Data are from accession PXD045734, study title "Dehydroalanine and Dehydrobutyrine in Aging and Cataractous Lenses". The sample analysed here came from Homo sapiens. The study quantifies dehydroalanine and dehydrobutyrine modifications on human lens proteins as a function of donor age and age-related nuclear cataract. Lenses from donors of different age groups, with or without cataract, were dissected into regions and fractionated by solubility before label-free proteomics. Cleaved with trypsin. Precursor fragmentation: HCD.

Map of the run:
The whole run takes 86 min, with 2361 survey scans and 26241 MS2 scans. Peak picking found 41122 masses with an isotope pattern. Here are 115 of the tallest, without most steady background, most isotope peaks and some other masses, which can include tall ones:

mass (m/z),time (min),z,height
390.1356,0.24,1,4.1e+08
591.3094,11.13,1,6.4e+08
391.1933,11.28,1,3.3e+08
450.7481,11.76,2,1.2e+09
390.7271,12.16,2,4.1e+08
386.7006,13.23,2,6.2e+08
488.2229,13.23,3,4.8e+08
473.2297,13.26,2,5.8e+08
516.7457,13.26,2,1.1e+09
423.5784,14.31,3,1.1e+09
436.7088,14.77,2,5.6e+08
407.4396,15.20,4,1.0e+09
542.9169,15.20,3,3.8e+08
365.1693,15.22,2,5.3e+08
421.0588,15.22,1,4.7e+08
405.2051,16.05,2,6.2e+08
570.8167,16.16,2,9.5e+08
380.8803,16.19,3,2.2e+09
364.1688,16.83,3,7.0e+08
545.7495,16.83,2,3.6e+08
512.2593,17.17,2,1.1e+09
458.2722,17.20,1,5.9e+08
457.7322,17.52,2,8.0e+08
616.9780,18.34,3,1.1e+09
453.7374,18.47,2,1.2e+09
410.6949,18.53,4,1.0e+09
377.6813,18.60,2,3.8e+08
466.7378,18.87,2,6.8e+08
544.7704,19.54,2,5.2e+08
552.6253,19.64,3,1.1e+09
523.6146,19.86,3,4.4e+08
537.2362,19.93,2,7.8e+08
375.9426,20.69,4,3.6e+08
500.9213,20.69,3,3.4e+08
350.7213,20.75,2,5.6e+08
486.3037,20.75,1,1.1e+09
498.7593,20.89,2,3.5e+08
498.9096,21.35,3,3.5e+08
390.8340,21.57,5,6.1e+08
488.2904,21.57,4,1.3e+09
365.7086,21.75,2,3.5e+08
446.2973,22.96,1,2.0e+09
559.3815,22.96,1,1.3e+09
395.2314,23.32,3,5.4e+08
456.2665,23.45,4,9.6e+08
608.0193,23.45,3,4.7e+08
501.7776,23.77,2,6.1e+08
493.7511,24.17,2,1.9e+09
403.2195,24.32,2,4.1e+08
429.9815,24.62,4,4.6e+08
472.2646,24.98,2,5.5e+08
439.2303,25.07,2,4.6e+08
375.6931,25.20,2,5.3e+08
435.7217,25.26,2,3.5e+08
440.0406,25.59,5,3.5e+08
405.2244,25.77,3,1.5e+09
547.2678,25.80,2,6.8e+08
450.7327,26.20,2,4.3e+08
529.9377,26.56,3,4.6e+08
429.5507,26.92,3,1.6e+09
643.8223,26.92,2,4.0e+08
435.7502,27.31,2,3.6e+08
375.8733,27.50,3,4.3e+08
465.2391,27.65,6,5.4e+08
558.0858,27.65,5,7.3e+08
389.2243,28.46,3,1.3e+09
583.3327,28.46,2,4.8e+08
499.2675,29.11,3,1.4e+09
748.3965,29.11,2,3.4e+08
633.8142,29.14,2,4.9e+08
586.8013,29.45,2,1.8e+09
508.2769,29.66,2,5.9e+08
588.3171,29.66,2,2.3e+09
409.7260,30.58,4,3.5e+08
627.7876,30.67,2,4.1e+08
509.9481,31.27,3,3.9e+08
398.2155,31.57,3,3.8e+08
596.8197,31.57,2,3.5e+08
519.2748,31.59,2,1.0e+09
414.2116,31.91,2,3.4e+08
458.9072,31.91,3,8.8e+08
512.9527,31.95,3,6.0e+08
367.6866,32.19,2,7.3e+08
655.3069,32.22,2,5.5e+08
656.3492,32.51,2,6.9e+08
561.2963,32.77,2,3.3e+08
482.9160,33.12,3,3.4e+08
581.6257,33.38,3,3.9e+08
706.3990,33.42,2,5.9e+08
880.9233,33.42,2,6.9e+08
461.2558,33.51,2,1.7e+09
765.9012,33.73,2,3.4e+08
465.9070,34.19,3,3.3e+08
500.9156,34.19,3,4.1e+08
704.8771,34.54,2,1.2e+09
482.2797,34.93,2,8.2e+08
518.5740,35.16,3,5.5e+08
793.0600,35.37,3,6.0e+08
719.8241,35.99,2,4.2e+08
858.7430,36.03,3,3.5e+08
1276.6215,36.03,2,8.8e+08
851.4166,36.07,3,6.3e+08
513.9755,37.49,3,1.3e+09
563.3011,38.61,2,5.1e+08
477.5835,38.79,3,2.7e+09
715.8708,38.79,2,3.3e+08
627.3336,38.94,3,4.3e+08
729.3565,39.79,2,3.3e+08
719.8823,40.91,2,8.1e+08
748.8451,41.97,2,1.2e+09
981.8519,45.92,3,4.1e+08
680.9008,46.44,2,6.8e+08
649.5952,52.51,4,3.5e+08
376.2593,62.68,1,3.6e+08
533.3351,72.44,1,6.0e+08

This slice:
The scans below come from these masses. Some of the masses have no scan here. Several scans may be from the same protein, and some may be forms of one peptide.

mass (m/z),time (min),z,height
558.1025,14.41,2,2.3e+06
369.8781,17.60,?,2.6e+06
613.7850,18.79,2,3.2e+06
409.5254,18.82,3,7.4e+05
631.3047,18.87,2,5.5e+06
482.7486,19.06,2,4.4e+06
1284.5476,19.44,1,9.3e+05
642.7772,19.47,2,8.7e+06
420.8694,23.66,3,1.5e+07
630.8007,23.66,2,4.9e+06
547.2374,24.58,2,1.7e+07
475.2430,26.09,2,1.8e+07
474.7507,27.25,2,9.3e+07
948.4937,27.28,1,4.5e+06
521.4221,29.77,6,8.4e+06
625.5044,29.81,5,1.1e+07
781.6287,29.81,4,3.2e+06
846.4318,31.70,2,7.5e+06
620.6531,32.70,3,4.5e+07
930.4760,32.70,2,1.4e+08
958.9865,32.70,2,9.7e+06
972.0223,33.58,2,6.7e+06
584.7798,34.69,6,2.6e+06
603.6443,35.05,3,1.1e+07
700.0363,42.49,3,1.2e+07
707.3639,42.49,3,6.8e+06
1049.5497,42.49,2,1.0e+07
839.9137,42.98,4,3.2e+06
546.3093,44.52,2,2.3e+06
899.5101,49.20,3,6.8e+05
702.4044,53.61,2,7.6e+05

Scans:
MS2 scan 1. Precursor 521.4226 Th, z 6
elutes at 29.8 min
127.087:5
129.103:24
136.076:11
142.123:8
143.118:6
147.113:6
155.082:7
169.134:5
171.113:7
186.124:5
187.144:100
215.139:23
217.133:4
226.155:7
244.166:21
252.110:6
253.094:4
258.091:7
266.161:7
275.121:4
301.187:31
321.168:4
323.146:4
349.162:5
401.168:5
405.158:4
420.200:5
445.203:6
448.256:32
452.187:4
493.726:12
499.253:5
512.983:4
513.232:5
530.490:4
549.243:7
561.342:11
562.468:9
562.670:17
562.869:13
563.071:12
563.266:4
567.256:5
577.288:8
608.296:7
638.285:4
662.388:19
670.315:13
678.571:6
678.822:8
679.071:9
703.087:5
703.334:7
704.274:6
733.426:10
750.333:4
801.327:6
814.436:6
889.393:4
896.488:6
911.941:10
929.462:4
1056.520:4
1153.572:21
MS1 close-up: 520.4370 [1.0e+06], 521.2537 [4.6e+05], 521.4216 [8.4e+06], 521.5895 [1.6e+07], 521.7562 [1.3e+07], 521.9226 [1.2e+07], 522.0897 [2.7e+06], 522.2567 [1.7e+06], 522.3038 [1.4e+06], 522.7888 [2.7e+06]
Ions assigned:
y1 +K	147.113
y2 +P	244.166
y3 +G	301.187
y4 +F	448.256
y5 +L	561.342
y6 +T	662.388
y7 +A	733.426
y8 +Y	896.488
y9 +C[Carbamidomethyl]	1056.520
y10 +P	1153.572
y10²⁺	577.288
y15²⁺	911.941
y15³⁺	608.296
b2 +TL	215.139
y1-H2O	129.103
y2-H2O	226.155
a2	187.144
int PG-CO	127.087
int PG	155.082
int GK	186.124
int GGH	252.110
int HD	253.094
int PC[Carbamidomethyl]	258.091
int HK	266.161
int GGHA	323.146
int PGGH	349.162
int PFC[Carbamidomethyl]	405.158
int PGGHA	420.200
int PGGHAE	549.243
int PFC[Carbamidomethyl]HK	670.315
Y immonium	136.076
Best match: TLTPGGHAEHDGKPFC[Carbamidomethyl]HKPC[Carbamidomethyl]YATLFGPK - 90%
From: Cysteine-rich protein 2 (CRIP2, P52943)

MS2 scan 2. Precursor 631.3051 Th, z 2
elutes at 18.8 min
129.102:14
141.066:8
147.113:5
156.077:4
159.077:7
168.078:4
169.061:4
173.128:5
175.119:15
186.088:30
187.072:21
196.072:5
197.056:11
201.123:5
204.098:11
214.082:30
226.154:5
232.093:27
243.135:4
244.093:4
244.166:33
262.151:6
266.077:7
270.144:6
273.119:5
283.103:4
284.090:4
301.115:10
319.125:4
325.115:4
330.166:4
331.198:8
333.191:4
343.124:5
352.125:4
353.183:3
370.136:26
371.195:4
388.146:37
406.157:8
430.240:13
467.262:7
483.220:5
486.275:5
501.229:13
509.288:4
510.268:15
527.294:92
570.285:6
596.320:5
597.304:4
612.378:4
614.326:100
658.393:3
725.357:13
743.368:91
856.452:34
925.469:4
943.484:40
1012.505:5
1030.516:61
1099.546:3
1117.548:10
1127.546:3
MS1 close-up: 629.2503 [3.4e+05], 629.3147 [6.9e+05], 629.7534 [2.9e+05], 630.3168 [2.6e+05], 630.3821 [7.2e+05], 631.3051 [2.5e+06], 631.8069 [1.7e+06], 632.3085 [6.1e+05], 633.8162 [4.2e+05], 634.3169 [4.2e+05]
Ions assigned:
y1 +R	175.119
y2 +S	262.151
y3 +A	333.191
y4 +P	430.240
y5 +P	527.294
y6 +S	614.326
y7 +E	743.368
y8 +L	856.452
y9 +S	943.484
y10 +S	1030.516
y11 +S	1117.548
b2 +[Carbamidomethyl]-SS	232.093
b3 +S	319.125
b4 +S	406.157
y5-H2O	509.288
y5-NH3	510.268
y6-H2O	596.320
y6-NH3	597.304
y7-H2O	725.357
y9-H2O	925.469
y10-H2O	1012.505
y11-H2O	1099.546
b2-H2O	214.082
b3-H2O	301.115
b4-H2O	388.146
b5-H2O	501.229
a2	204.098
int AS-H2O	141.066
int AS	159.077
int SL-CO	173.128
int SL	201.123
int LE	243.135
int SLE	330.166
int SPPA	353.183
Best match: [Carbamidomethyl]-SSSSLESPPASR - 90%
From: Phakinin (BFSP2, Q13515)

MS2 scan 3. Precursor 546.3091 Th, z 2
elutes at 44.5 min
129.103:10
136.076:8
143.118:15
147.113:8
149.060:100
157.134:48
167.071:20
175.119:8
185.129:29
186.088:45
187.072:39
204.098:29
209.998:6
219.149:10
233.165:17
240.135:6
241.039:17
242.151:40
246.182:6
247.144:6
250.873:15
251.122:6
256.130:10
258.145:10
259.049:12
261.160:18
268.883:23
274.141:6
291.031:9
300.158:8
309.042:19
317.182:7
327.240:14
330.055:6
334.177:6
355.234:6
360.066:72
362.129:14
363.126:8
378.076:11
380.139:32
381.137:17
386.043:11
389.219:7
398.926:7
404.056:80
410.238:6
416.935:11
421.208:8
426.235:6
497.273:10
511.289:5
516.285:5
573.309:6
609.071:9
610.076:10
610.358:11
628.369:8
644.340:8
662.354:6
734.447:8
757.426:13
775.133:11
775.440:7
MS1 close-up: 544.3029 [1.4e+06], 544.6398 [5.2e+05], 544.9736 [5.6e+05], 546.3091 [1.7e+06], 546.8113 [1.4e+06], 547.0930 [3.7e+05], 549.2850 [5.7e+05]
Ions assigned:
y2 +QG	204.098
y3 +L	317.182
b2 +AL	185.129
b3 +G	242.151
b4 +I	355.234
b7 +SSV	628.369
b8 +F	775.440
y2-H2O	186.088
y2-NH3	187.072
y3-NH3	300.158
b6-H2O	511.289
b7-H2O	610.358
b8-H2O	757.426
a2	157.134
a4	327.240
int GIS-H2O	240.135
int SSV-H2O	256.130
int GIS	258.145
int SSV	274.141
int SVF	334.177
int FLQ	389.219
int SSVF	421.208
Best match: ALGISSVFLQG - 99%
From: Phakinin (BFSP2, Q13515)

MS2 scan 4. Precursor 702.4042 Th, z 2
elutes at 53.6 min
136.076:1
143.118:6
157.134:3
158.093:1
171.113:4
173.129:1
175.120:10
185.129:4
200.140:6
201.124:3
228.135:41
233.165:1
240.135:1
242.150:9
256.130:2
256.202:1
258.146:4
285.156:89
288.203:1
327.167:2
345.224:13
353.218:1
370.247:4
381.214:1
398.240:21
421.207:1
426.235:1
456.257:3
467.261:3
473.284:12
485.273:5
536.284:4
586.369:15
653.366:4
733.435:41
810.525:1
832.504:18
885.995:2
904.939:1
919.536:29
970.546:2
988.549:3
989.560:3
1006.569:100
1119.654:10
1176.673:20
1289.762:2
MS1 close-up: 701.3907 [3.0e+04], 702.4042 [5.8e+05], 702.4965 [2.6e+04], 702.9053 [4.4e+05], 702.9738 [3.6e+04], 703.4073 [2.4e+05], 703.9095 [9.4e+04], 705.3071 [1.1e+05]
Ions assigned:
y1 +R	175.120
y2 +L	288.203
y3 +G	345.224
y4 +Q	473.284
y5 +L	586.369
y6 +F	733.435
y7 +V	832.504
y8 +S	919.536
y9 +S	1006.569
y10 +I	1119.654
y11 +G	1176.673
y12 +L	1289.762
b2 +[Carbamyl]-AL	228.135
b3 +G	285.156
b4 +I	398.240
b5 +S	485.273
y1-NH3	158.093
y4-NH3	456.257
y9-H2O	988.549
b5-H2O	467.261
b7-H2O	653.366
a2	200.140
a4	370.247
int LG-CO	143.118
int LG	171.113
int IS-CO	173.129
int IS	201.124
int GIS-H2O	240.135
int LQ	242.150
int GIS	258.146
int SSVF	421.207
y9-H2O 13C	989.560
Best match: [Carbamyl]-ALGISSVFLQGLR - 85%
From: Phakinin (BFSP2, Q13515)

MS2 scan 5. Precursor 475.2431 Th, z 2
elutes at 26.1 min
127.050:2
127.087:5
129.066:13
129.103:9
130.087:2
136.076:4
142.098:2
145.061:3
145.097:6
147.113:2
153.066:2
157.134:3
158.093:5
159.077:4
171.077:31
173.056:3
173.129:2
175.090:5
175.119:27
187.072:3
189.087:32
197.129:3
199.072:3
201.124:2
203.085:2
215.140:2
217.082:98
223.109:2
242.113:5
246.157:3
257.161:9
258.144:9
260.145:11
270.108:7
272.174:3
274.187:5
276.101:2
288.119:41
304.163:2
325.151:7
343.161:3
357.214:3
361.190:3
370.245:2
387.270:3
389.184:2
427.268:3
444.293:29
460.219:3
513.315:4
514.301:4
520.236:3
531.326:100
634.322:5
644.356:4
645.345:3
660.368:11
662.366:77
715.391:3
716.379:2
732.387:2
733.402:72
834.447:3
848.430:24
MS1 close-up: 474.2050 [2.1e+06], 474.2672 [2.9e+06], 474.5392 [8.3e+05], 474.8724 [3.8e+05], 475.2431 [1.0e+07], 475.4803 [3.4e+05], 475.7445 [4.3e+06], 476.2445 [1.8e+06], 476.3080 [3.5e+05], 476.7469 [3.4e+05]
Ions assigned:
y1 +R	175.119
y2 +V	274.187
y3 +L	387.270
y4 +G	444.293
y5 +S	531.326
y6 +M	662.366
y7 +A	733.402
y8 +N[Deamidated]	848.430
b2 +TN[Deamidated]	217.082
b3 +A	288.119
y1-NH3	158.093
y2-NH3	257.161
y3-NH3	370.245
y4-NH3	427.268
y5-H2O	513.315
y5-NH3	514.301
y6-H2O	644.356
y6-NH3	645.345
y7-H2O	715.391
y7-NH3	716.379
b2-H2O	199.072
b3-H2O	270.108
a2	189.087
int SG-H2O	127.050
int SG	145.061
int N[Deamidated]A-CO	159.077
int AM-CO	175.090
int N[Deamidated]A	187.072
int AM	203.085
int SGL	258.144
int MSG	276.101
int SGLV	357.214
int MSGL	389.184
Best match: TN[Deamidated]AMSGLVR - 99%
From: Phakinin (BFSP2, Q13515)

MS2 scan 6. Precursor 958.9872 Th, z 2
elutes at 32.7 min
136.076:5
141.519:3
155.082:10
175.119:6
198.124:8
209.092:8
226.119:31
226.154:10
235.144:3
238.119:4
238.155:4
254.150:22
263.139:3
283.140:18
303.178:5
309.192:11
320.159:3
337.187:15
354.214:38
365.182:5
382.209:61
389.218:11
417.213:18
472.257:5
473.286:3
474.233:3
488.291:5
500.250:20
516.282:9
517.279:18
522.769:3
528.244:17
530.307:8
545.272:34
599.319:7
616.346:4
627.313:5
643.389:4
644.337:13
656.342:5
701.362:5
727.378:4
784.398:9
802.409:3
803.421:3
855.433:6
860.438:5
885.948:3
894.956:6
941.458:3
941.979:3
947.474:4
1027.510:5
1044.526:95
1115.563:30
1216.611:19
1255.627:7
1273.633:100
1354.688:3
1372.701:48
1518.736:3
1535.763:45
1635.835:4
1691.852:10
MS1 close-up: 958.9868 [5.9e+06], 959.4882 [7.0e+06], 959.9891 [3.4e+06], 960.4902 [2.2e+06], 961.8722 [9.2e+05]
Ions assigned:
y1 +R	175.119
y3 +GA	303.178
y5 +GL	473.286
y6 +G	530.307
y7 +I	643.389
y8 +C[Carbamidomethyl]	803.421
y9 +G	860.438
y10 +S	947.474
y11 +P	1044.526
y11²⁺	522.769
y12 +A	1115.563
y13 +T	1216.611
y14 +G	1273.633
y15 +V	1372.701
y16 +Y	1535.763
y18 +GV	1691.852
y19²⁺ +P	894.956
b2 +[Carbamidomethyl]-AP	226.119
b3 +G	283.140
b4 +V	382.209
b5 +Y	545.272
b6 +V	644.337
b7 +G	701.362
b8 +T	802.409
y14-H2O	1255.627
y15-H2O	1354.688
y16-NH3	1518.736
y19-H2O²⁺	885.948
b8-H2O	784.398
b9-H2O	855.433
a2	198.124
a4	354.214
a5	517.279
a6	616.346
int PG	155.082
int VY-CO	235.144
int PGV	254.150
int VY	263.139
int GVY	320.159
int PGVY	417.213
int PGVYV	516.282
Y immonium	136.076
Best match: [Carbamidomethyl]-APGVYVGTAPSGC[Carbamidomethyl]IGGLGAR - 60%
From: Phakinin (BFSP2, Q13515), if the peptide is right

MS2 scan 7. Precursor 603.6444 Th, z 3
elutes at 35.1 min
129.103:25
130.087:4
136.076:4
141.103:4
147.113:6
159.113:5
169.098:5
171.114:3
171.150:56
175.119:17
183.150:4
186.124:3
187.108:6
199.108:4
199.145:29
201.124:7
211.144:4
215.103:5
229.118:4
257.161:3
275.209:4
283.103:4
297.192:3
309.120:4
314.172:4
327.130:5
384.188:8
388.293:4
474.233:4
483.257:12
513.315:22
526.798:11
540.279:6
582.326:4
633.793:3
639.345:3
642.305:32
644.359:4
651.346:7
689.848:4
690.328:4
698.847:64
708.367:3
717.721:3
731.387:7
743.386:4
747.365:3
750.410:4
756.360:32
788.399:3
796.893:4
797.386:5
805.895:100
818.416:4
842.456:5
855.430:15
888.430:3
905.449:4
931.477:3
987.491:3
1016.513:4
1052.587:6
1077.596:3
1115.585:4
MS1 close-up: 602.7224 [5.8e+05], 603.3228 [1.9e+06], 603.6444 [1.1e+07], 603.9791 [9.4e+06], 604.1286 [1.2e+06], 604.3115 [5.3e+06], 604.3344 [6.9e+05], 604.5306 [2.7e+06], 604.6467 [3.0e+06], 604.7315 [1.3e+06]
Ions assigned: no assignments
Best match: unknown

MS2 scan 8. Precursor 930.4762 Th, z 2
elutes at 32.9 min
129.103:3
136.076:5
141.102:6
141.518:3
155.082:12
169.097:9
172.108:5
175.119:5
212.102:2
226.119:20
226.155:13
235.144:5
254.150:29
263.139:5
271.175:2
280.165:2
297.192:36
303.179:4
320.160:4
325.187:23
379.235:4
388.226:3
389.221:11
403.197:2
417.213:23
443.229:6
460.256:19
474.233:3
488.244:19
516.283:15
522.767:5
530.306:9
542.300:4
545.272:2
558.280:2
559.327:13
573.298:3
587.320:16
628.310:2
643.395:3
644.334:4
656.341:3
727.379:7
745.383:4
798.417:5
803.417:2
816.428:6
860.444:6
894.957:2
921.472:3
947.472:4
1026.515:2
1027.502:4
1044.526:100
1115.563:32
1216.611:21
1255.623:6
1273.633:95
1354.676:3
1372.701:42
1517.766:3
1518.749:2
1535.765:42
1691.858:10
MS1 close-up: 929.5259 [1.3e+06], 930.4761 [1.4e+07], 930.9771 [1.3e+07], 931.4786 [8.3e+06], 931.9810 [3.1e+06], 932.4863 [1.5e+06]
Ions assigned:
y1 +R	175.119
y3 +GA	303.179
y6 +GGL	530.306
y7 +I	643.395
y8 +C[Carbamidomethyl]	803.417
y9 +G	860.444
y10 +S	947.472
y11 +P	1044.526
y11²⁺	522.767
y12 +A	1115.563
y12²⁺	558.280
y13 +T	1216.611
y14 +G	1273.633
y15 +V	1372.701
y16 +Y	1535.765
y18 +GV	1691.858
y19²⁺ +P	894.957
b2 +AP	169.097
b3 +G	226.119
b4 +V	325.187
b6 +YV	587.320
b7 +G	644.334
b8 +T	745.383
b9 +A	816.428
y11-H2O	1026.515
y11-NH3	1027.502
y14-H2O	1255.623
y14-H2O²⁺	628.310
y16-H2O	1517.766
y16-NH3	1518.749
b8-H2O	727.379
b9-H2O	798.417
a2	141.102
a4	297.192
a6	559.327
parent-H2O²⁺	921.472
int PG	155.082
int VY-CO	235.144
int PGV	254.150
int VY	263.139
int GVY	320.160
int PGVY	417.213
int PGVYV	516.283
Y immonium	136.076
Best match: APGVYVGTAPSGC[Carbamidomethyl]IGGLGAR - 99%
From: Phakinin (BFSP2, Q13515)

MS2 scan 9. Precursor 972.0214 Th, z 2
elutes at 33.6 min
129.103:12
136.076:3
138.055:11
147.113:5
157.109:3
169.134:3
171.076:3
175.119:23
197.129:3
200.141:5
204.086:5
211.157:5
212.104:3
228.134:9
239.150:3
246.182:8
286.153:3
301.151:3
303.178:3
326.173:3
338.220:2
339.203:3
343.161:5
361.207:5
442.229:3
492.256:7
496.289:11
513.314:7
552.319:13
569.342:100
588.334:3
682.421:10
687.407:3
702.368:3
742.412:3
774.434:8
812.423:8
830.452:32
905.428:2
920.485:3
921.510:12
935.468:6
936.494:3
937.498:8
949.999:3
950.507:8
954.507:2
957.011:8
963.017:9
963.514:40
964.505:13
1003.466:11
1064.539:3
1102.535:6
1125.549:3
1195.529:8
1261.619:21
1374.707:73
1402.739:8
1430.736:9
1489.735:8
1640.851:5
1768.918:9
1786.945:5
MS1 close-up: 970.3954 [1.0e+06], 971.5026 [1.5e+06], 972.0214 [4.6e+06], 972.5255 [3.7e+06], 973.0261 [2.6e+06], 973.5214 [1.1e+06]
Ions assigned:
y1 +R	175.119
y2 +Q	303.178
y4 +PL	513.314
y12	1261.619
y13 +L	1374.707
y14 +D	1489.735
y17 +VVV	1786.945
b5	569.342
b6 +L	682.421
b14	1430.736
b16 +PL	1640.851
b17 +Q	1768.918
y1-H2O	157.109
y2-NH3	286.153
y4-NH3	496.289
b2-NH3	239.150
b3-NH3	338.220
b5-NH3	552.319
b16-NH3²⁺	812.423
a14	1402.739
parent-H2O²⁺	963.017
parent-NH3²⁺	963.514
int DLP	326.173
int PLQ	339.203
Best match: RVVVDLPTSASSSMPLQR - 90%
From: Phakinin (BFSP2, Q13515)

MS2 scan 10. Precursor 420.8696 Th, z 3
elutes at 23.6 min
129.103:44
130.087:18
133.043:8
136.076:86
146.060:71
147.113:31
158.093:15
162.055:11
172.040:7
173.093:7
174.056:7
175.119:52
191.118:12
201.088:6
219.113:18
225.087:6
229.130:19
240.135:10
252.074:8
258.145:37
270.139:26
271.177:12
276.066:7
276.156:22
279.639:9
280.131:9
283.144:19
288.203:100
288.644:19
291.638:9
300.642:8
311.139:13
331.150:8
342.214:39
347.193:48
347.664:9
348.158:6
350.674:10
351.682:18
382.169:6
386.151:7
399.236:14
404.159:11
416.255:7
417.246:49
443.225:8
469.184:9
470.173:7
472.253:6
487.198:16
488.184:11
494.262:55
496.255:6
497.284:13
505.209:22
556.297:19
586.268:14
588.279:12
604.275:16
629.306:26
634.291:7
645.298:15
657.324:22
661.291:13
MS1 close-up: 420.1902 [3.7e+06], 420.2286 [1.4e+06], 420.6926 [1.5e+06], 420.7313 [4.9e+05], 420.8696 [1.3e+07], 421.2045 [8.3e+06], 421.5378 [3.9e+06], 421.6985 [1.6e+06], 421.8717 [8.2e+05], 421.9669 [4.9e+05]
Ions assigned:
y1 +K	147.113
y2 +E	276.156
y3 +A	347.193
y4 +F	494.262
y5 +Y	657.324
b2 +C[Carbamidomethyl]D	276.066
b3 +K	404.159
b4 +T	505.209
b5 +V	604.275
y1-H2O	129.103
y1-NH3	130.087
y2-H2O	258.145
b3-H2O	386.151
b4-H2O	487.198
b4-NH3	488.184
b5-H2O	586.268
a1	133.043
int FAE	348.158
Y immonium	136.076
Best match: C[Carbamidomethyl]DKTVYFAEK - 99%
From: Cysteine-rich protein 2 (CRIP2, P52943)

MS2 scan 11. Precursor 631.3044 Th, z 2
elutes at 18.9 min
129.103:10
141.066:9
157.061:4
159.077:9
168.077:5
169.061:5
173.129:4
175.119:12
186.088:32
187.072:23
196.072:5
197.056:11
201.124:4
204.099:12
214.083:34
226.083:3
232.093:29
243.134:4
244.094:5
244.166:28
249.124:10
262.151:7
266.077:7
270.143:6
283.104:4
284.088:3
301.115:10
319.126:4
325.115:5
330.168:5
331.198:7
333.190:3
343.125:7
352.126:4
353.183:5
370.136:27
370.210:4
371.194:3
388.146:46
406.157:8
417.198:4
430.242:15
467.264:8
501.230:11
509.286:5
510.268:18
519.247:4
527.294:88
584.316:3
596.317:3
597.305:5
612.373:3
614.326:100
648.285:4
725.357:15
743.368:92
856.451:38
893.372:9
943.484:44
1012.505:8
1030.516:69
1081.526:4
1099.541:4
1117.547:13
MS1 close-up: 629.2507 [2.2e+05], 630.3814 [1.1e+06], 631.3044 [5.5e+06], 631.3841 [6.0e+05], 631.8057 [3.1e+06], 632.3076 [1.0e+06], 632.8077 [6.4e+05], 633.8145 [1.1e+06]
The same precursor as scan 2 and at about the same time. Shared peaks include that scan's y4, y5, y6, y7, y8, y9, y10 and y11.
Ions assigned:
y1 +R	175.119
y2 +S	262.151
y3 +A	333.190
y4 +P	430.242
y5 +P	527.294
y6 +S	614.326
y7 +E	743.368
y8 +L	856.451
y9 +S	943.484
y10 +S	1030.516
y11 +S	1117.547
b2 +[Carbamidomethyl]-SS	232.093
b3 +S	319.126
b4 +S	406.157
b5 +L	519.247
b6 +E	648.285
y5-H2O	509.286
y5-NH3	510.268
y6-H2O	596.317
y6-NH3	597.305
y7-H2O	725.357
y10-H2O	1012.505
y11-H2O	1099.541
b2-H2O	214.083
b3-H2O	301.115
b4-H2O	388.146
b5-H2O	501.230
a2	204.099
int AS-H2O	141.066
int AS	159.077
int SL-CO	173.129
int SL	201.124
int LE	243.134
int SLE	330.168
int SPPA	353.183
int SSLE	417.198
Best match: [Carbamidomethyl]-SSSSLESPPASR - 85%
From: Phakinin (BFSP2, Q13515)

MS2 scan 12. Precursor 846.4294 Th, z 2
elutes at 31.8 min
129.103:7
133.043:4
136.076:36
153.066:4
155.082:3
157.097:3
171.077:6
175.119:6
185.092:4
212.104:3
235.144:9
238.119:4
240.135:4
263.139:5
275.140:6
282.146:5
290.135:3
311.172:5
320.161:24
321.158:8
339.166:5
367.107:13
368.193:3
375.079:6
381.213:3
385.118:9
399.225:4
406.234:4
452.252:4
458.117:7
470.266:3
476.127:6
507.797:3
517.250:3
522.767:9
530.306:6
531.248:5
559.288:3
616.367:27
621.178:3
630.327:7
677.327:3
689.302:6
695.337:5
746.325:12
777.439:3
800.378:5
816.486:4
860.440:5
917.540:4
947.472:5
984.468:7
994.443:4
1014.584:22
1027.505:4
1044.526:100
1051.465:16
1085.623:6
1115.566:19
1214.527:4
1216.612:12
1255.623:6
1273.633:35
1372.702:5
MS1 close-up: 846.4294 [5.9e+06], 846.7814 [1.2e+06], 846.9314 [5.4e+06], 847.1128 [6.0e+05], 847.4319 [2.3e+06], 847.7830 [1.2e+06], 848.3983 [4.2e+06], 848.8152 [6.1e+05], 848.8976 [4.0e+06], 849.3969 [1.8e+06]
Compared with scan 8, this peptide measures about 168.09 Da lighter. Shared peaks include scan 8's y9, y10, y11, y11²⁺, y12, y13, y14 and y15. Shifted by that mass: that scan's b4 to 157.097 (b2 here).
Ions assigned:
y1 +R	175.119
y6	530.306
y9 +GC[Carbamidomethyl]I	860.440
y10 +S	947.472
y11 +P	1044.526
y11²⁺	522.767
y12 +A	1115.566
y13 +T	1216.612
y14 +G	1273.633
y15 +V	1372.702
b2 +GV	157.097
b3 +Y	320.161
y11-NH3	1027.505
y14-H2O	1255.623
b6-H2O	559.288
b7-H2O	630.327
a2	129.103
int PS	185.092
int VY-CO	235.144
int VY	263.139
C(cam) immonium	133.043
Y immonium	136.076
Best match: GVYVGTAPSGC[Carbamidomethyl]IGGLGAR - 99%
From: Phakinin (BFSP2, Q13515)

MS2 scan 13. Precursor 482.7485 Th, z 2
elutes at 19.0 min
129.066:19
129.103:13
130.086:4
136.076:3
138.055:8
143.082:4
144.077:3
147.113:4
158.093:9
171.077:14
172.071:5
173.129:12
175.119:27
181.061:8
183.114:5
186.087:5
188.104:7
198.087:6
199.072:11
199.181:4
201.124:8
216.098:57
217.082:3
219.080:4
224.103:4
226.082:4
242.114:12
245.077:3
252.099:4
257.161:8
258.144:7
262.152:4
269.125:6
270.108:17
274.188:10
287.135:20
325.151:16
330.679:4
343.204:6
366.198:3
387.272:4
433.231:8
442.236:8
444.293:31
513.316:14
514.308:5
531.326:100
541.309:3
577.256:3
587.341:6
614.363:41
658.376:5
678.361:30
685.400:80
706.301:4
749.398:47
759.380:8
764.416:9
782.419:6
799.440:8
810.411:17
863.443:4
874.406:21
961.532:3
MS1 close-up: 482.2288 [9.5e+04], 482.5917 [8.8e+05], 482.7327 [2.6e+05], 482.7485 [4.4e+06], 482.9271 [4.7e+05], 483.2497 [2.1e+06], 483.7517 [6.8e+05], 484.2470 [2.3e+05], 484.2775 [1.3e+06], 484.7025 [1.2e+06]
Against scan 5, this peptide measures about 15.01 Da heavier. Shared peaks include scan 5's y1, y2, y3, y4 and y5. Shifted by that mass: that scan's y8 to 863.443.
Ions assigned:
y1 +R	175.119
y2 +V	274.188
y3 +L	387.272
y4 +G	444.293
y5 +S	531.326
y6 +M[Oxidation]	678.361
y7 +A	749.398
y8 +N	863.443
b2 +TN	216.098
b3 +A	287.135
y1-NH3	158.093
y2-NH3	257.161
y5-H2O	513.316
y6-CH4SO	614.363
y6-H2O²⁺	330.679
y7-CH4SO	685.400
y7-H2O²⁺	366.198
y8-CH4SO	799.440
b2-H2O	198.087
b2-NH3	199.072
b3-H2O	269.125
b3-NH3	270.108
a2	188.104
int NA	186.087
int AM[Oxidation]	219.080
int SGL	258.144
Best match: TNAM[Oxidation]SGLVR - 99%
From: Phakinin (BFSP2, Q13515)

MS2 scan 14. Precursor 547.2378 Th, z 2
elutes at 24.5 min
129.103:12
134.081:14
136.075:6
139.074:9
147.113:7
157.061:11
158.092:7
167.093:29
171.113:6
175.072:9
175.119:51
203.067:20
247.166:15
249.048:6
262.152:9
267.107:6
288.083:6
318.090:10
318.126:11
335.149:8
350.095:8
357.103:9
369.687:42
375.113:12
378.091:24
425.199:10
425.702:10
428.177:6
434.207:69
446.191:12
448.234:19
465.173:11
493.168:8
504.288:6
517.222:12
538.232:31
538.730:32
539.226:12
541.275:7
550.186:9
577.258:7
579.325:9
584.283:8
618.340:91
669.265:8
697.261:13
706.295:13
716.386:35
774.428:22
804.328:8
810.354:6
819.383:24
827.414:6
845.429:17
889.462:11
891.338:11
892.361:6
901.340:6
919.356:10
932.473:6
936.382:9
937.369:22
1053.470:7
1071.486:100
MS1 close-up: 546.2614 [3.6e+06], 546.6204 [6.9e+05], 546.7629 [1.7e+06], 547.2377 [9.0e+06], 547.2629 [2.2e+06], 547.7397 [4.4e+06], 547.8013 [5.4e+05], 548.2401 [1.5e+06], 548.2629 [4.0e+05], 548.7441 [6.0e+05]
Ions assigned:
y1 +R	175.119
y2 +S	262.152
y4 +E[Carbamidomethyl]E	577.258
y5 +E	706.295
b4	517.222
b7 +E[Carbamidomethyl]ES	919.356
y1-NH3	158.092
b7-H2O	901.340
parent-H2O²⁺	538.232
parent-NH3²⁺	538.730
Best match: ARC[Carbamidomethyl]EE[Carbamidomethyl]ESR - 25% / ARC[Carbamidomethyl]EEE[Carbamidomethyl]SR - 25%
These differ only in where the modification sits.
From: Alpha-internexin (INA, Q16352), if the peptide is right

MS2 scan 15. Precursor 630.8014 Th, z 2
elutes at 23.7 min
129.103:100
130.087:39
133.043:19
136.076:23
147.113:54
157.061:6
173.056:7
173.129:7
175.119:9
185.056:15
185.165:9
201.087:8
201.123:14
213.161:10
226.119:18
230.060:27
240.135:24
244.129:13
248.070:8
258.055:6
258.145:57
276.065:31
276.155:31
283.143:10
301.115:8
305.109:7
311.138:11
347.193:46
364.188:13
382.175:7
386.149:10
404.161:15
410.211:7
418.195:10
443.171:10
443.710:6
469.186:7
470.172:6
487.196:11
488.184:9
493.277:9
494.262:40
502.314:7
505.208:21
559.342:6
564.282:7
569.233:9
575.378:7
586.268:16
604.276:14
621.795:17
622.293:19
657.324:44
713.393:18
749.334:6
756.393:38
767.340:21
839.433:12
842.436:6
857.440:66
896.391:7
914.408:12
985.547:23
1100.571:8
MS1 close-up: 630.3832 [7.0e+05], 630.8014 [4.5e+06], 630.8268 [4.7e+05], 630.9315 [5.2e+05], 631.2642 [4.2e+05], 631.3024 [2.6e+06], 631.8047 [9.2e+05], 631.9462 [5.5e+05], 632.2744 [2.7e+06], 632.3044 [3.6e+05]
The same neutral mass as scan 10, at another charge and at about the same time. Shared peaks include scan 10's b3, b4, b5, y1, y2, y3, y4 and y5.
Ions assigned:
y1 +K	147.113
y2 +E	276.155
y3 +A	347.193
y4 +F	494.262
y5 +Y	657.324
y6 +V	756.393
y7 +T	857.440
y8²⁺ +K	493.277
y9 +D	1100.571
b2 +C[Carbamidomethyl]D	276.065
b3 +K	404.161
b4 +T	505.208
b5 +V	604.276
b6 +Y	767.340
b7 +F	914.408
y1-H2O	129.103
y1-NH3	130.087
y2-H2O	258.145
y7-H2O	839.433
b2-H2O	258.055
b3-H2O	386.149
b4-H2O	487.196
b4-NH3	488.184
b5-H2O	586.268
b6-H2O	749.334
b7-H2O	896.391
a1	133.043
a2	248.070
parent-H2O²⁺	621.795
parent-NH3²⁺	622.293
int TV-CO	173.129
int AE	201.087
int TV	201.123
int DK	244.129
int YF-CO	283.143
int YF	311.138
int TVY	364.188
int YFA	382.175
int VYF	410.211
Y immonium	136.076
Best match: C[Carbamidomethyl]DKTVYFAEK - 99%
From: Cysteine-rich protein 2 (CRIP2, P52943)

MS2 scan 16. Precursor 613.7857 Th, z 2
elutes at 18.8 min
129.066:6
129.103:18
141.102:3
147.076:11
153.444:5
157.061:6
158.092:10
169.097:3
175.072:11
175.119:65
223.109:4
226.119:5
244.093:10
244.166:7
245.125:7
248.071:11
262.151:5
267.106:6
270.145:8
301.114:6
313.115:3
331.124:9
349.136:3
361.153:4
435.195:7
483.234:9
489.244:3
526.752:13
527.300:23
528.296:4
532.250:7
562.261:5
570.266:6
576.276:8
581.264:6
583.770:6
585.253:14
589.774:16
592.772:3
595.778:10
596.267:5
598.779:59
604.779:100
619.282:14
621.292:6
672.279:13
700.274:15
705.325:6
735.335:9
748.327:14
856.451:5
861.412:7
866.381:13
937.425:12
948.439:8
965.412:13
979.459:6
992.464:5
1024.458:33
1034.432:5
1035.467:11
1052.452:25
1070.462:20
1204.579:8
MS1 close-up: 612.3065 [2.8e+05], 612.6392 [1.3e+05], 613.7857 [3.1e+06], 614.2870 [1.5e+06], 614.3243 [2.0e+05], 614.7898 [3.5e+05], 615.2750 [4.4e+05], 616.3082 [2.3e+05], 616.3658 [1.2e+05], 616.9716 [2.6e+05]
Relative to scan 11, the neutral mass is about 35.04 Da lighter. Recurring here: scan 11's y1, y2 and y5.
Ions assigned:
y1 +R	175.119
y2 +S	262.151
y5 +PPA	527.300
y9²⁺	483.234
y10²⁺ +S	526.752
y11²⁺ +S	570.266
b2 +SS	175.072
b4 +SS	349.136
b7 +LE[Cation:Na]S	700.274
b10 +PPA	965.412
b11 +S	1052.452
y1-NH3	158.092
y2-NH3	245.125
y7-NH3	748.327
y8-NH3	861.412
y9-NH3	948.439
y10-NH3	1035.467
b2-H2O	157.061
b3-H2O	244.093
b4-H2O	331.124
b11-H2O	1034.432
a2	147.076
a7	672.279
a10	937.425
a11	1024.458
parent-H2O²⁺	604.779
int PA-CO	141.102
int PA	169.097
Best match: SSSSLESPPASR, carrying a sodium ion in place of a proton (+21.982 Da) at an undetermined site - 90%
From: Phakinin (BFSP2, Q13515)

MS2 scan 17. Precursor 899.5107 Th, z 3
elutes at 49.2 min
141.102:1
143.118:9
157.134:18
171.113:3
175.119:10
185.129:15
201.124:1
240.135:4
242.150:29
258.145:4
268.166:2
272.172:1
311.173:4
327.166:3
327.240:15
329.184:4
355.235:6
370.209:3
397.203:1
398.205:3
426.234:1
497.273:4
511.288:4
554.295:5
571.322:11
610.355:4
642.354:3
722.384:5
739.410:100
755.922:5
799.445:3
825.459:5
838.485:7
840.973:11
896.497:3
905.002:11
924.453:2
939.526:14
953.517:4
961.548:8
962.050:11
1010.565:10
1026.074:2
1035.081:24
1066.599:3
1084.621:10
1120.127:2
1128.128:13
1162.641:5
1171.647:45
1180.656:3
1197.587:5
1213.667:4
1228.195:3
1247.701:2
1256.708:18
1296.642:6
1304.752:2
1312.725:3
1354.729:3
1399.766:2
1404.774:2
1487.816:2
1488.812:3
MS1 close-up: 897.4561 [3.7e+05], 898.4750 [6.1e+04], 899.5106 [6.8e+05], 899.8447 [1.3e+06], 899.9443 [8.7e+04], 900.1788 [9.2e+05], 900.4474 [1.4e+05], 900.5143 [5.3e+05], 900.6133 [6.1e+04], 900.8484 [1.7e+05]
Relative to scan 3, this peptide measures about 1604.91 Da heavier. The peaks in common include that scan's b2, b3 and b4.
Ions assigned:
y1 +R	175.119
y5	571.322
y6 +A	642.354
y7 +P	739.410
y7²⁺	370.209
y8 +V	838.485
y9 +T	939.526
y10 +A	1010.565
y14	1354.729
y15²⁺ +R	755.922
y17²⁺ +GL	840.973
y18²⁺ +Q	905.002
y19²⁺ +L	961.548
y20²⁺ +F	1035.081
y21²⁺ +V	1084.621
y22²⁺ +S	1128.128
y23²⁺ +S	1171.647
y24²⁺ +I	1228.195
y25²⁺ +G	1256.708
b2 +AL	185.129
b3 +G	242.150
b4 +I	355.235
y5-NH3	554.295
y7-NH3	722.384
y10-NH3²⁺	497.273
y18-NH3²⁺	896.497
y20-H2O²⁺	1026.074
y25-H2O²⁺	1247.701
b6-H2O	511.288
b7-H2O	610.355
a2	157.134
a4	327.240
int LG-CO	143.118
int LG	171.113
int IS	201.124
int GIS-H2O	240.135
int GIS	258.145
int VPA	268.166
int SGLA	329.184
y19²⁺ 13C	962.050
Best match: ALGISSVFLQGLRSSGLATVPAPGLER - 99%
From: Phakinin (BFSP2, Q13515)

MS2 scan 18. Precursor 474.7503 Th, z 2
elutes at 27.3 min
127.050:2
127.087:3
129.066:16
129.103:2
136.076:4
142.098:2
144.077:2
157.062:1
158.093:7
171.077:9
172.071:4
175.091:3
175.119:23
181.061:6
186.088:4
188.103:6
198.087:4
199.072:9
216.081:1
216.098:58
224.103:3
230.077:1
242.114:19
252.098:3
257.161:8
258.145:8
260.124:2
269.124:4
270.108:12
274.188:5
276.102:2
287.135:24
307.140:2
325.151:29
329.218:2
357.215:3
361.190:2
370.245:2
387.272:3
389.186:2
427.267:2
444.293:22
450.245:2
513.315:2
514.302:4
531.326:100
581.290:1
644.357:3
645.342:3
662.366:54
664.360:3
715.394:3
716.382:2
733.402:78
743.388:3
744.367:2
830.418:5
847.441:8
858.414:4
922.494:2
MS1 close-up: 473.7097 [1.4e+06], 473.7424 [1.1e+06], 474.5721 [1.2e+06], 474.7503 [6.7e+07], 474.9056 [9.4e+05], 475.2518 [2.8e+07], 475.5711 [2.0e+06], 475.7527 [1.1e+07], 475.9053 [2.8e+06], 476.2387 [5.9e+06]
Against scan 5, this peptide measures about 0.99 Da lighter. Shared peaks include that scan's y1, y2, y3, y4, y5, y6 and y7. Shifted by that mass: that scan's b2 to 216.098, b3 to 287.135, y8 to 847.441.
Ions assigned:
y1 +R	175.119
y2 +V	274.188
y3 +L	387.272
y4 +G	444.293
y5 +S	531.326
y6 +M	662.366
y7 +A	733.402
y8 +N	847.441
b2 +TN	216.098
b3 +A	287.135
y1-NH3	158.093
y2-NH3	257.161
y3-NH3	370.245
y4-NH3	427.267
y5-H2O	513.315
y5-NH3	514.302
y6-H2O	644.357
y6-NH3	645.342
y7-H2O	715.394
y7-NH3	716.382
y8-NH3	830.418
b2-H2O	198.087
b2-NH3	199.072
b3-H2O	269.124
b3-NH3	270.108
a2	188.103
int NA	186.088
int SGL	258.145
int MSG	276.102
int SGLV	357.215
int MSGL	389.186
Best match: TNAMSGLVR - 99%
From: Phakinin (BFSP2, Q13515)

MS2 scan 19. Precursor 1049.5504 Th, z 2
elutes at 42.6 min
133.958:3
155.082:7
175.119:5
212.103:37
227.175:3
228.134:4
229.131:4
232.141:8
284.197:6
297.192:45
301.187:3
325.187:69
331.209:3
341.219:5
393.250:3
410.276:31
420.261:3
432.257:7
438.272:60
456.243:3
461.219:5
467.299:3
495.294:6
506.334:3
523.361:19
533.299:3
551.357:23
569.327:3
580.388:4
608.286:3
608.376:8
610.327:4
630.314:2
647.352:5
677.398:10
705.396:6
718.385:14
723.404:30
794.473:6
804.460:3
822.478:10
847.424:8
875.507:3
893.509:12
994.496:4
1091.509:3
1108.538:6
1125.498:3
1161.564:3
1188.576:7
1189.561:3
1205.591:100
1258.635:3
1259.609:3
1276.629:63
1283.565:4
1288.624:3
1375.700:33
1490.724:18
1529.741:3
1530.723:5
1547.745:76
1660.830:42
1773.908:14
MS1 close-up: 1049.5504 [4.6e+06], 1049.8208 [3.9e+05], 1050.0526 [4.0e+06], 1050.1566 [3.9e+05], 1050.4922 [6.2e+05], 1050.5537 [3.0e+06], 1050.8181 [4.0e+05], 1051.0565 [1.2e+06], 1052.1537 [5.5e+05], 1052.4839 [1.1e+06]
Ions assigned:
y1 +R	175.119
y2 +G	232.141
y3 +V	331.209
y4 +T	432.257
y6 +NT	647.352
y7 +A	718.385
y8 +E	847.424
y9 +F	994.496
y10 +N	1108.538
y11 +P	1205.591
y12 +A	1276.629
y13 +V	1375.700
y14 +D	1490.724
y15 +G	1547.745
y16 +L	1660.830
y17 +L	1773.908
b2 +PG	155.082
b3 +G	212.103
b4 +L	325.187
b5 +L	438.272
b6 +L	551.357
b7 +G	608.376
b8 +D	723.404
b9 +V	822.478
b10 +A	893.509
y10-NH3	1091.509
y11-NH3	1188.576
y12-NH3	1259.609
y15-H2O	1529.741
y15-NH3	1530.723
b5-H2O	420.261
b8-H2O	705.396
b9-H2O	804.460
b10-H2O	875.507
a4	297.192
a5	410.276
a6	523.361
a9	794.473
int LL	227.175
int GGL	228.134
int GLL	284.197
int GGLL	341.219
Best match: PGGLLLGDVAPNFEANTTVGR - 99%
From: Peroxiredoxin-6 (PRDX6, P30041)

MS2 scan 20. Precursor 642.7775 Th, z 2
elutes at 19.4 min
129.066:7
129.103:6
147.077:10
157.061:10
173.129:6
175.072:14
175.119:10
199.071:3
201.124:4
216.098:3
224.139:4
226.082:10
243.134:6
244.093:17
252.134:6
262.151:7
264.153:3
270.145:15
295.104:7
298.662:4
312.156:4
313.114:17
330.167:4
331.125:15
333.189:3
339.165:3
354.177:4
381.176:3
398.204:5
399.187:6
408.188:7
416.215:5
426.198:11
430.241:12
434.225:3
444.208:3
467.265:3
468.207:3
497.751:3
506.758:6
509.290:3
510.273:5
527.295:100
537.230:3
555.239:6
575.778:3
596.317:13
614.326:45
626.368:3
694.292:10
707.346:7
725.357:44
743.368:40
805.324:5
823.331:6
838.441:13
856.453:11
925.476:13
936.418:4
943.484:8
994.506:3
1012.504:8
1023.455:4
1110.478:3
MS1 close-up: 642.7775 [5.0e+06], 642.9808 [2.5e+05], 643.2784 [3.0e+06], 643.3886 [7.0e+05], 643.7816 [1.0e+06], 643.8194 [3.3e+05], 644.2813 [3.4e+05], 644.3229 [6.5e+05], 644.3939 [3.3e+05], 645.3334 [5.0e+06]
Compared with scan 2, this peptide measures about 22.94 Da heavier. The peaks in common include that scan's y1, y2, y3, y4 and y5.
Ions assigned:
y1 +R	175.119
y2 +S	262.151
y3 +A	333.189
y4 +P	430.241
y5 +P	527.295
y6 +S[Phospho]	694.292
y7 +E	823.331
y8 +L	936.418
y9 +S	1023.455
y10 +S	1110.478
b2 +SS	175.072
y6-H3PO4	596.317
y6-H3PO4²⁺	298.662
y7-H3PO4	725.357
y7-H2O	805.324
y8-H3PO4	838.441
y9-H3PO4	925.476
y10-H3PO4	1012.504
y10-H3PO4²⁺	506.758
b2-H2O	157.061
b3-H2O	244.093
b4-H2O	331.125
b5-H2O	444.208
a2	147.077
int SL-CO	173.129
int SL	201.124
int LE	243.134
int SLE-H2O	312.156
int SLE	330.167
Best match: SSSSLES[Phospho]PPASR - 99%
From: Phakinin (BFSP2, Q13515)

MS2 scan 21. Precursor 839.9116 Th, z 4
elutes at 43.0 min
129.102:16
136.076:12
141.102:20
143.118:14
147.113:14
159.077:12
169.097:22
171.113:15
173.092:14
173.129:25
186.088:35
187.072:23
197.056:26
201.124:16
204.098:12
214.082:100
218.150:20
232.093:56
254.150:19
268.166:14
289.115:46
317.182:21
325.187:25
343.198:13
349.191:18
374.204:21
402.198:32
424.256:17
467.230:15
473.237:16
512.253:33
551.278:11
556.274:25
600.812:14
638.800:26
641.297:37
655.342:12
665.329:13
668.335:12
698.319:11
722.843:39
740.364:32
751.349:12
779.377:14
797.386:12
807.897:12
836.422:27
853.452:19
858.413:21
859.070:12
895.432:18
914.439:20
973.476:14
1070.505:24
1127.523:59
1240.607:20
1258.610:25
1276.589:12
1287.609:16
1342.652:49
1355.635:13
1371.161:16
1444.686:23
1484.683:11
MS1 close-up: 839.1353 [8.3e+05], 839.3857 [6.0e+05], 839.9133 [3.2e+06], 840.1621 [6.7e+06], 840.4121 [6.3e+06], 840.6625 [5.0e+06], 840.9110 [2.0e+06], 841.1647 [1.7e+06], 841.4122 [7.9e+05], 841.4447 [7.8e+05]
Ions assigned:
y1 +K	147.113
y2 +A	218.150
y3 +M	349.191
y4 +Y	512.253
y5 +E	641.297
y6 +V	740.364
y7 +L	853.452
y9 +GC[Carbamidomethyl]	1070.505
y10 +G	1127.523
y11 +L	1240.607
y12 +D	1355.635
y13 +E	1484.683
y23²⁺	1258.610
y25²⁺ +PA	1342.652
y25³⁺	895.432
b2 +[Carbamidomethyl]-SS	232.093
b3 +G	289.115
b4 +L	402.198
b5 +A	473.237
y1-H2O	129.102
y2-NH3	201.124
y7-NH3	836.422
b2-H2O	214.082
b6-H2O	556.274
b7-H2O	655.342
a2	204.098
a4	374.204
int PA-CO	141.102
int GL-CO	143.118
int PA	169.097
int GL	171.113
int AT	173.092
int VPA	268.166
int GLAT	343.198
int PGLERD	668.335
Y immonium	136.076
Best match: [Carbamidomethyl]-SSGLATVPAPGLERDHGAVEDLGGC[Carbamidomethyl]LVEYMAK - 75%
From: Phakinin (BFSP2, Q13515), if the peptide is right

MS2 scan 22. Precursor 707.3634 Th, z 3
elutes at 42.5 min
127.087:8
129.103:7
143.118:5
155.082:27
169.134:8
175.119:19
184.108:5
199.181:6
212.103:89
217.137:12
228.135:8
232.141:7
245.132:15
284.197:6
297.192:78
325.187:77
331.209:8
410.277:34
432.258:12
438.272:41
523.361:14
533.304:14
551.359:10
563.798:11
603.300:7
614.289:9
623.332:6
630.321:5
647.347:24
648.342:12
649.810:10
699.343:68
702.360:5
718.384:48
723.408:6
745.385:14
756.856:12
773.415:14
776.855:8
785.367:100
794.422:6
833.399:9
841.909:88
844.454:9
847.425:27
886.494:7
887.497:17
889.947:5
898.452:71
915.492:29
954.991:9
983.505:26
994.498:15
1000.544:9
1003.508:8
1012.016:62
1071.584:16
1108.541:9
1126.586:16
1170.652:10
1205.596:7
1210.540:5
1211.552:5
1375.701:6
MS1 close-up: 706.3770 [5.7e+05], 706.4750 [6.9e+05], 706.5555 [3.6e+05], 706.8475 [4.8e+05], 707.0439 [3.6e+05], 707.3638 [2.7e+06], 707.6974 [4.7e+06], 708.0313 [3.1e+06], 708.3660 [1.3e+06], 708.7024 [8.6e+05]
Compared with scan 19, the neutral mass is about 21.98 Da heavier. Recurring here: scan 19's y4, y6, y7, y8, y9, y10, y11 and y13. Moved by the same mass: scan 19's b8 to 745.385, b9 to 844.454, b10 to 915.492.
Ions assigned:
y1 +R	175.119
y2 +G	232.141
y3 +V	331.209
y4 +T	432.258
y5 +T	533.304
y6 +N	647.347
y7 +A	718.384
y8 +E	847.425
y9 +F	994.498
y10 +N	1108.541
y11 +P	1205.596
y11²⁺	603.300
y13 +VA	1375.701
y14²⁺ +D[Cation:Na]	756.856
y15²⁺ +G	785.367
y16²⁺ +L	841.909
y17²⁺ +L	898.452
y18²⁺ +L	954.991
y19²⁺ +G	983.505
y20²⁺ +G	1012.016
b2 +PG	155.082
b3 +G	212.103
b4 +L	325.187
b5 +L	438.272
b6 +L	551.359
b8 +GD[Cation:Na]	745.385
b9 +V	844.454
b10 +A	915.492
b12 +PN	1126.586
y6-NH3	630.321
y15-NH3²⁺	776.855
y16-NH3²⁺	833.399
y17-NH3²⁺	889.947
y20-NH3²⁺	1003.508
a2	127.087
a3	184.108
a4	297.192
a5	410.277
a6	523.361
a10	887.497
int GGL	228.135
int GLL	284.197
Best match: PGGLLLGDVAPNFEANTTVGR and a sodium ion in place of a proton (+21.982 Da), position not fixed by the fragments - 90%
From: Peroxiredoxin-6 (PRDX6, P30041)

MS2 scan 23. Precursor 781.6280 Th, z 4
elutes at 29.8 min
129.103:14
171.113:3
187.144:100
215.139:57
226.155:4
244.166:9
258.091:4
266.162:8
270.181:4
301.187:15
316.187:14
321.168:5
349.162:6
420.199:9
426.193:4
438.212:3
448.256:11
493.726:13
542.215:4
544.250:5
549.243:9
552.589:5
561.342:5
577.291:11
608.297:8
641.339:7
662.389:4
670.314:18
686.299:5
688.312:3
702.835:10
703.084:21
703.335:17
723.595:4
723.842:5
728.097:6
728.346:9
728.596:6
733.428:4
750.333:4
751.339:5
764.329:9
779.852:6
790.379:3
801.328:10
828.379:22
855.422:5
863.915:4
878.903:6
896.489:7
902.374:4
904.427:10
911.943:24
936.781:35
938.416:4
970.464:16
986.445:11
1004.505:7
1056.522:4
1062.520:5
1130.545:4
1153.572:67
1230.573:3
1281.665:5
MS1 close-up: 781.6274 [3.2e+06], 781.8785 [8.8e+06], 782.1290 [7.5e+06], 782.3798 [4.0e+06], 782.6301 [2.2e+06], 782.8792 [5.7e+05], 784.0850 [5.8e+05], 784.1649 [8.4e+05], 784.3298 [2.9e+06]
The same neutral mass as scan 1, in a different charge state and at about the same time. Recurring here: scan 1's y6, y7, y8, y9, y10, y10²⁺, y15²⁺ and y15³⁺.
Ions assigned:
y2 +PK	244.166
y3 +G	301.187
y4 +F	448.256
y5 +L	561.342
y6 +T	662.389
y7 +A	733.428
y8 +Y	896.489
y9 +C[Carbamidomethyl]	1056.522
y10 +P	1153.572
y10²⁺	577.291
y11 +K	1281.665
y11²⁺	641.339
y15²⁺	911.943
y15³⁺	608.297
y17²⁺ +GK	1004.505
y19²⁺ +HD	1130.545
y24³⁺	904.427
y25³⁺ +P	936.781
y25⁴⁺	702.835
y26³⁺ +T	970.464
y26⁴⁺	728.097
b2 +TL	215.139
b3 +T	316.187
y1-H2O	129.103
y2-H2O	226.155
a2	187.144
int PC[Carbamidomethyl]	258.091
int HK	266.162
int PGGH	349.162
int PGGHA	420.199
int C[Carbamidomethyl]HK	426.193
int HDGK	438.212
int PFC[Carbamidomethyl]H	542.215
int PGGHAE	549.243
int PFC[Carbamidomethyl]HK	670.314
y25⁴⁺ 13C	703.084
y25⁴⁺ 13C2	703.335
y26⁴⁺ 13C	728.346
y26⁴⁺ 13C2	728.596
Best match: TLTPGGHAEHDGKPFC[Carbamidomethyl]HKPC[Carbamidomethyl]YATLFGPK - 99%
From: Cysteine-rich protein 2 (CRIP2, P52943)

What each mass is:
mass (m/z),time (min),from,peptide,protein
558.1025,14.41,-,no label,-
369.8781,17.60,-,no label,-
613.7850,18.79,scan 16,"SSSSLESPPASR, carrying a sodium ion in place of a proton (+21.982 Da) at an undetermined site",BFSP2
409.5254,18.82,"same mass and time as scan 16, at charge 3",SSSSLESPPASR with a sodium ion in place of a proton (+21.982 Da); the site is not settled,BFSP2
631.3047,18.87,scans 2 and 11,[Carbamidomethyl]-SSSSLESPPASR,BFSP2
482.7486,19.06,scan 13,TNAM[Oxidation]SGLVR,BFSP2
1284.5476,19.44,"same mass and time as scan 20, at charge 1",SSSSLES[Phospho]PPASR,BFSP2
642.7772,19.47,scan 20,SSSSLES[Phospho]PPASR,BFSP2
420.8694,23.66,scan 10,C[Carbamidomethyl]DKTVYFAEK,CRIP2
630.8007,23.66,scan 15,C[Carbamidomethyl]DKTVYFAEK,CRIP2
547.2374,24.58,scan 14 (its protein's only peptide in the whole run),ARC[Carbamidomethyl]EE[Carbamidomethyl]ESR (only a guess),"INA, if the peptide is right (rests on one peptide)"
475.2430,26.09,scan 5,TN[Deamidated]AMSGLVR,BFSP2
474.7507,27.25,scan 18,TNAMSGLVR,BFSP2
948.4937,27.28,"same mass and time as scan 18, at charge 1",TNAMSGLVR,BFSP2
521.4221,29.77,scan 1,TLTPGGHAEHDGKPFC[Carbamidomethyl]HKPC[Carbamidomethyl]YATLFGPK,CRIP2
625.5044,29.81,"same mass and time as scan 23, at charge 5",TLTPGGHAEHDGKPFC[Carbamidomethyl]HKPC[Carbamidomethyl]YATLFGPK,CRIP2
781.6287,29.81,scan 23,TLTPGGHAEHDGKPFC[Carbamidomethyl]HKPC[Carbamidomethyl]YATLFGPK,CRIP2
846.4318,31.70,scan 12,GVYVGTAPSGC[Carbamidomethyl]IGGLGAR,BFSP2
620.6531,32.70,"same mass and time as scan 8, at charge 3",APGVYVGTAPSGC[Carbamidomethyl]IGGLGAR,BFSP2
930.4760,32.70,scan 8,APGVYVGTAPSGC[Carbamidomethyl]IGGLGAR,BFSP2
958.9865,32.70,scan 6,[Carbamidomethyl]-APGVYVGTAPSGC[Carbamidomethyl]IGGLGAR (uncertain),"BFSP2, if the peptide is right"
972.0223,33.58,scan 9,RVVVDLPTSASSSMPLQR,BFSP2
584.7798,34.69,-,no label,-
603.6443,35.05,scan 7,no label,-
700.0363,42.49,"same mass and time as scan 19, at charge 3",PGGLLLGDVAPNFEANTTVGR,PRDX6
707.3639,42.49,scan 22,PGGLLLGDVAPNFEANTTVGR + a sodium ion in place of a proton (+21.982 Da) (site open),PRDX6
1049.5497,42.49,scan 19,PGGLLLGDVAPNFEANTTVGR,PRDX6
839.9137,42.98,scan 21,[Carbamidomethyl]-SSGLATVPAPGLERDHGAVEDLGGC[Carbamidomethyl]LVEYMAK (uncertain),"BFSP2, if the peptide is right"
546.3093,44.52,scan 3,ALGISSVFLQG,BFSP2
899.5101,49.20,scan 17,ALGISSVFLQGLRSSGLATVPAPGLER,BFSP2
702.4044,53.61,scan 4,[Carbamyl]-ALGISSVFLQGLR,BFSP2

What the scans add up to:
- Scans 1, 10, 15 and 23: 2 peptides of Cysteine-rich protein 2 (CRIP2, P52943). These scans cover residues 8-17 and 38-65 of its 208 residues.
- Scans 2, 3, 4, 5, 8, 9, 11, 12, 13, 16, 17, 18 and 20: 8 peptides of Phakinin (BFSP2, Q13515). These scans cover residues 5-22, 32-72 and 77-103 of its 415 residues. Scans 6 and 21 may belong here too.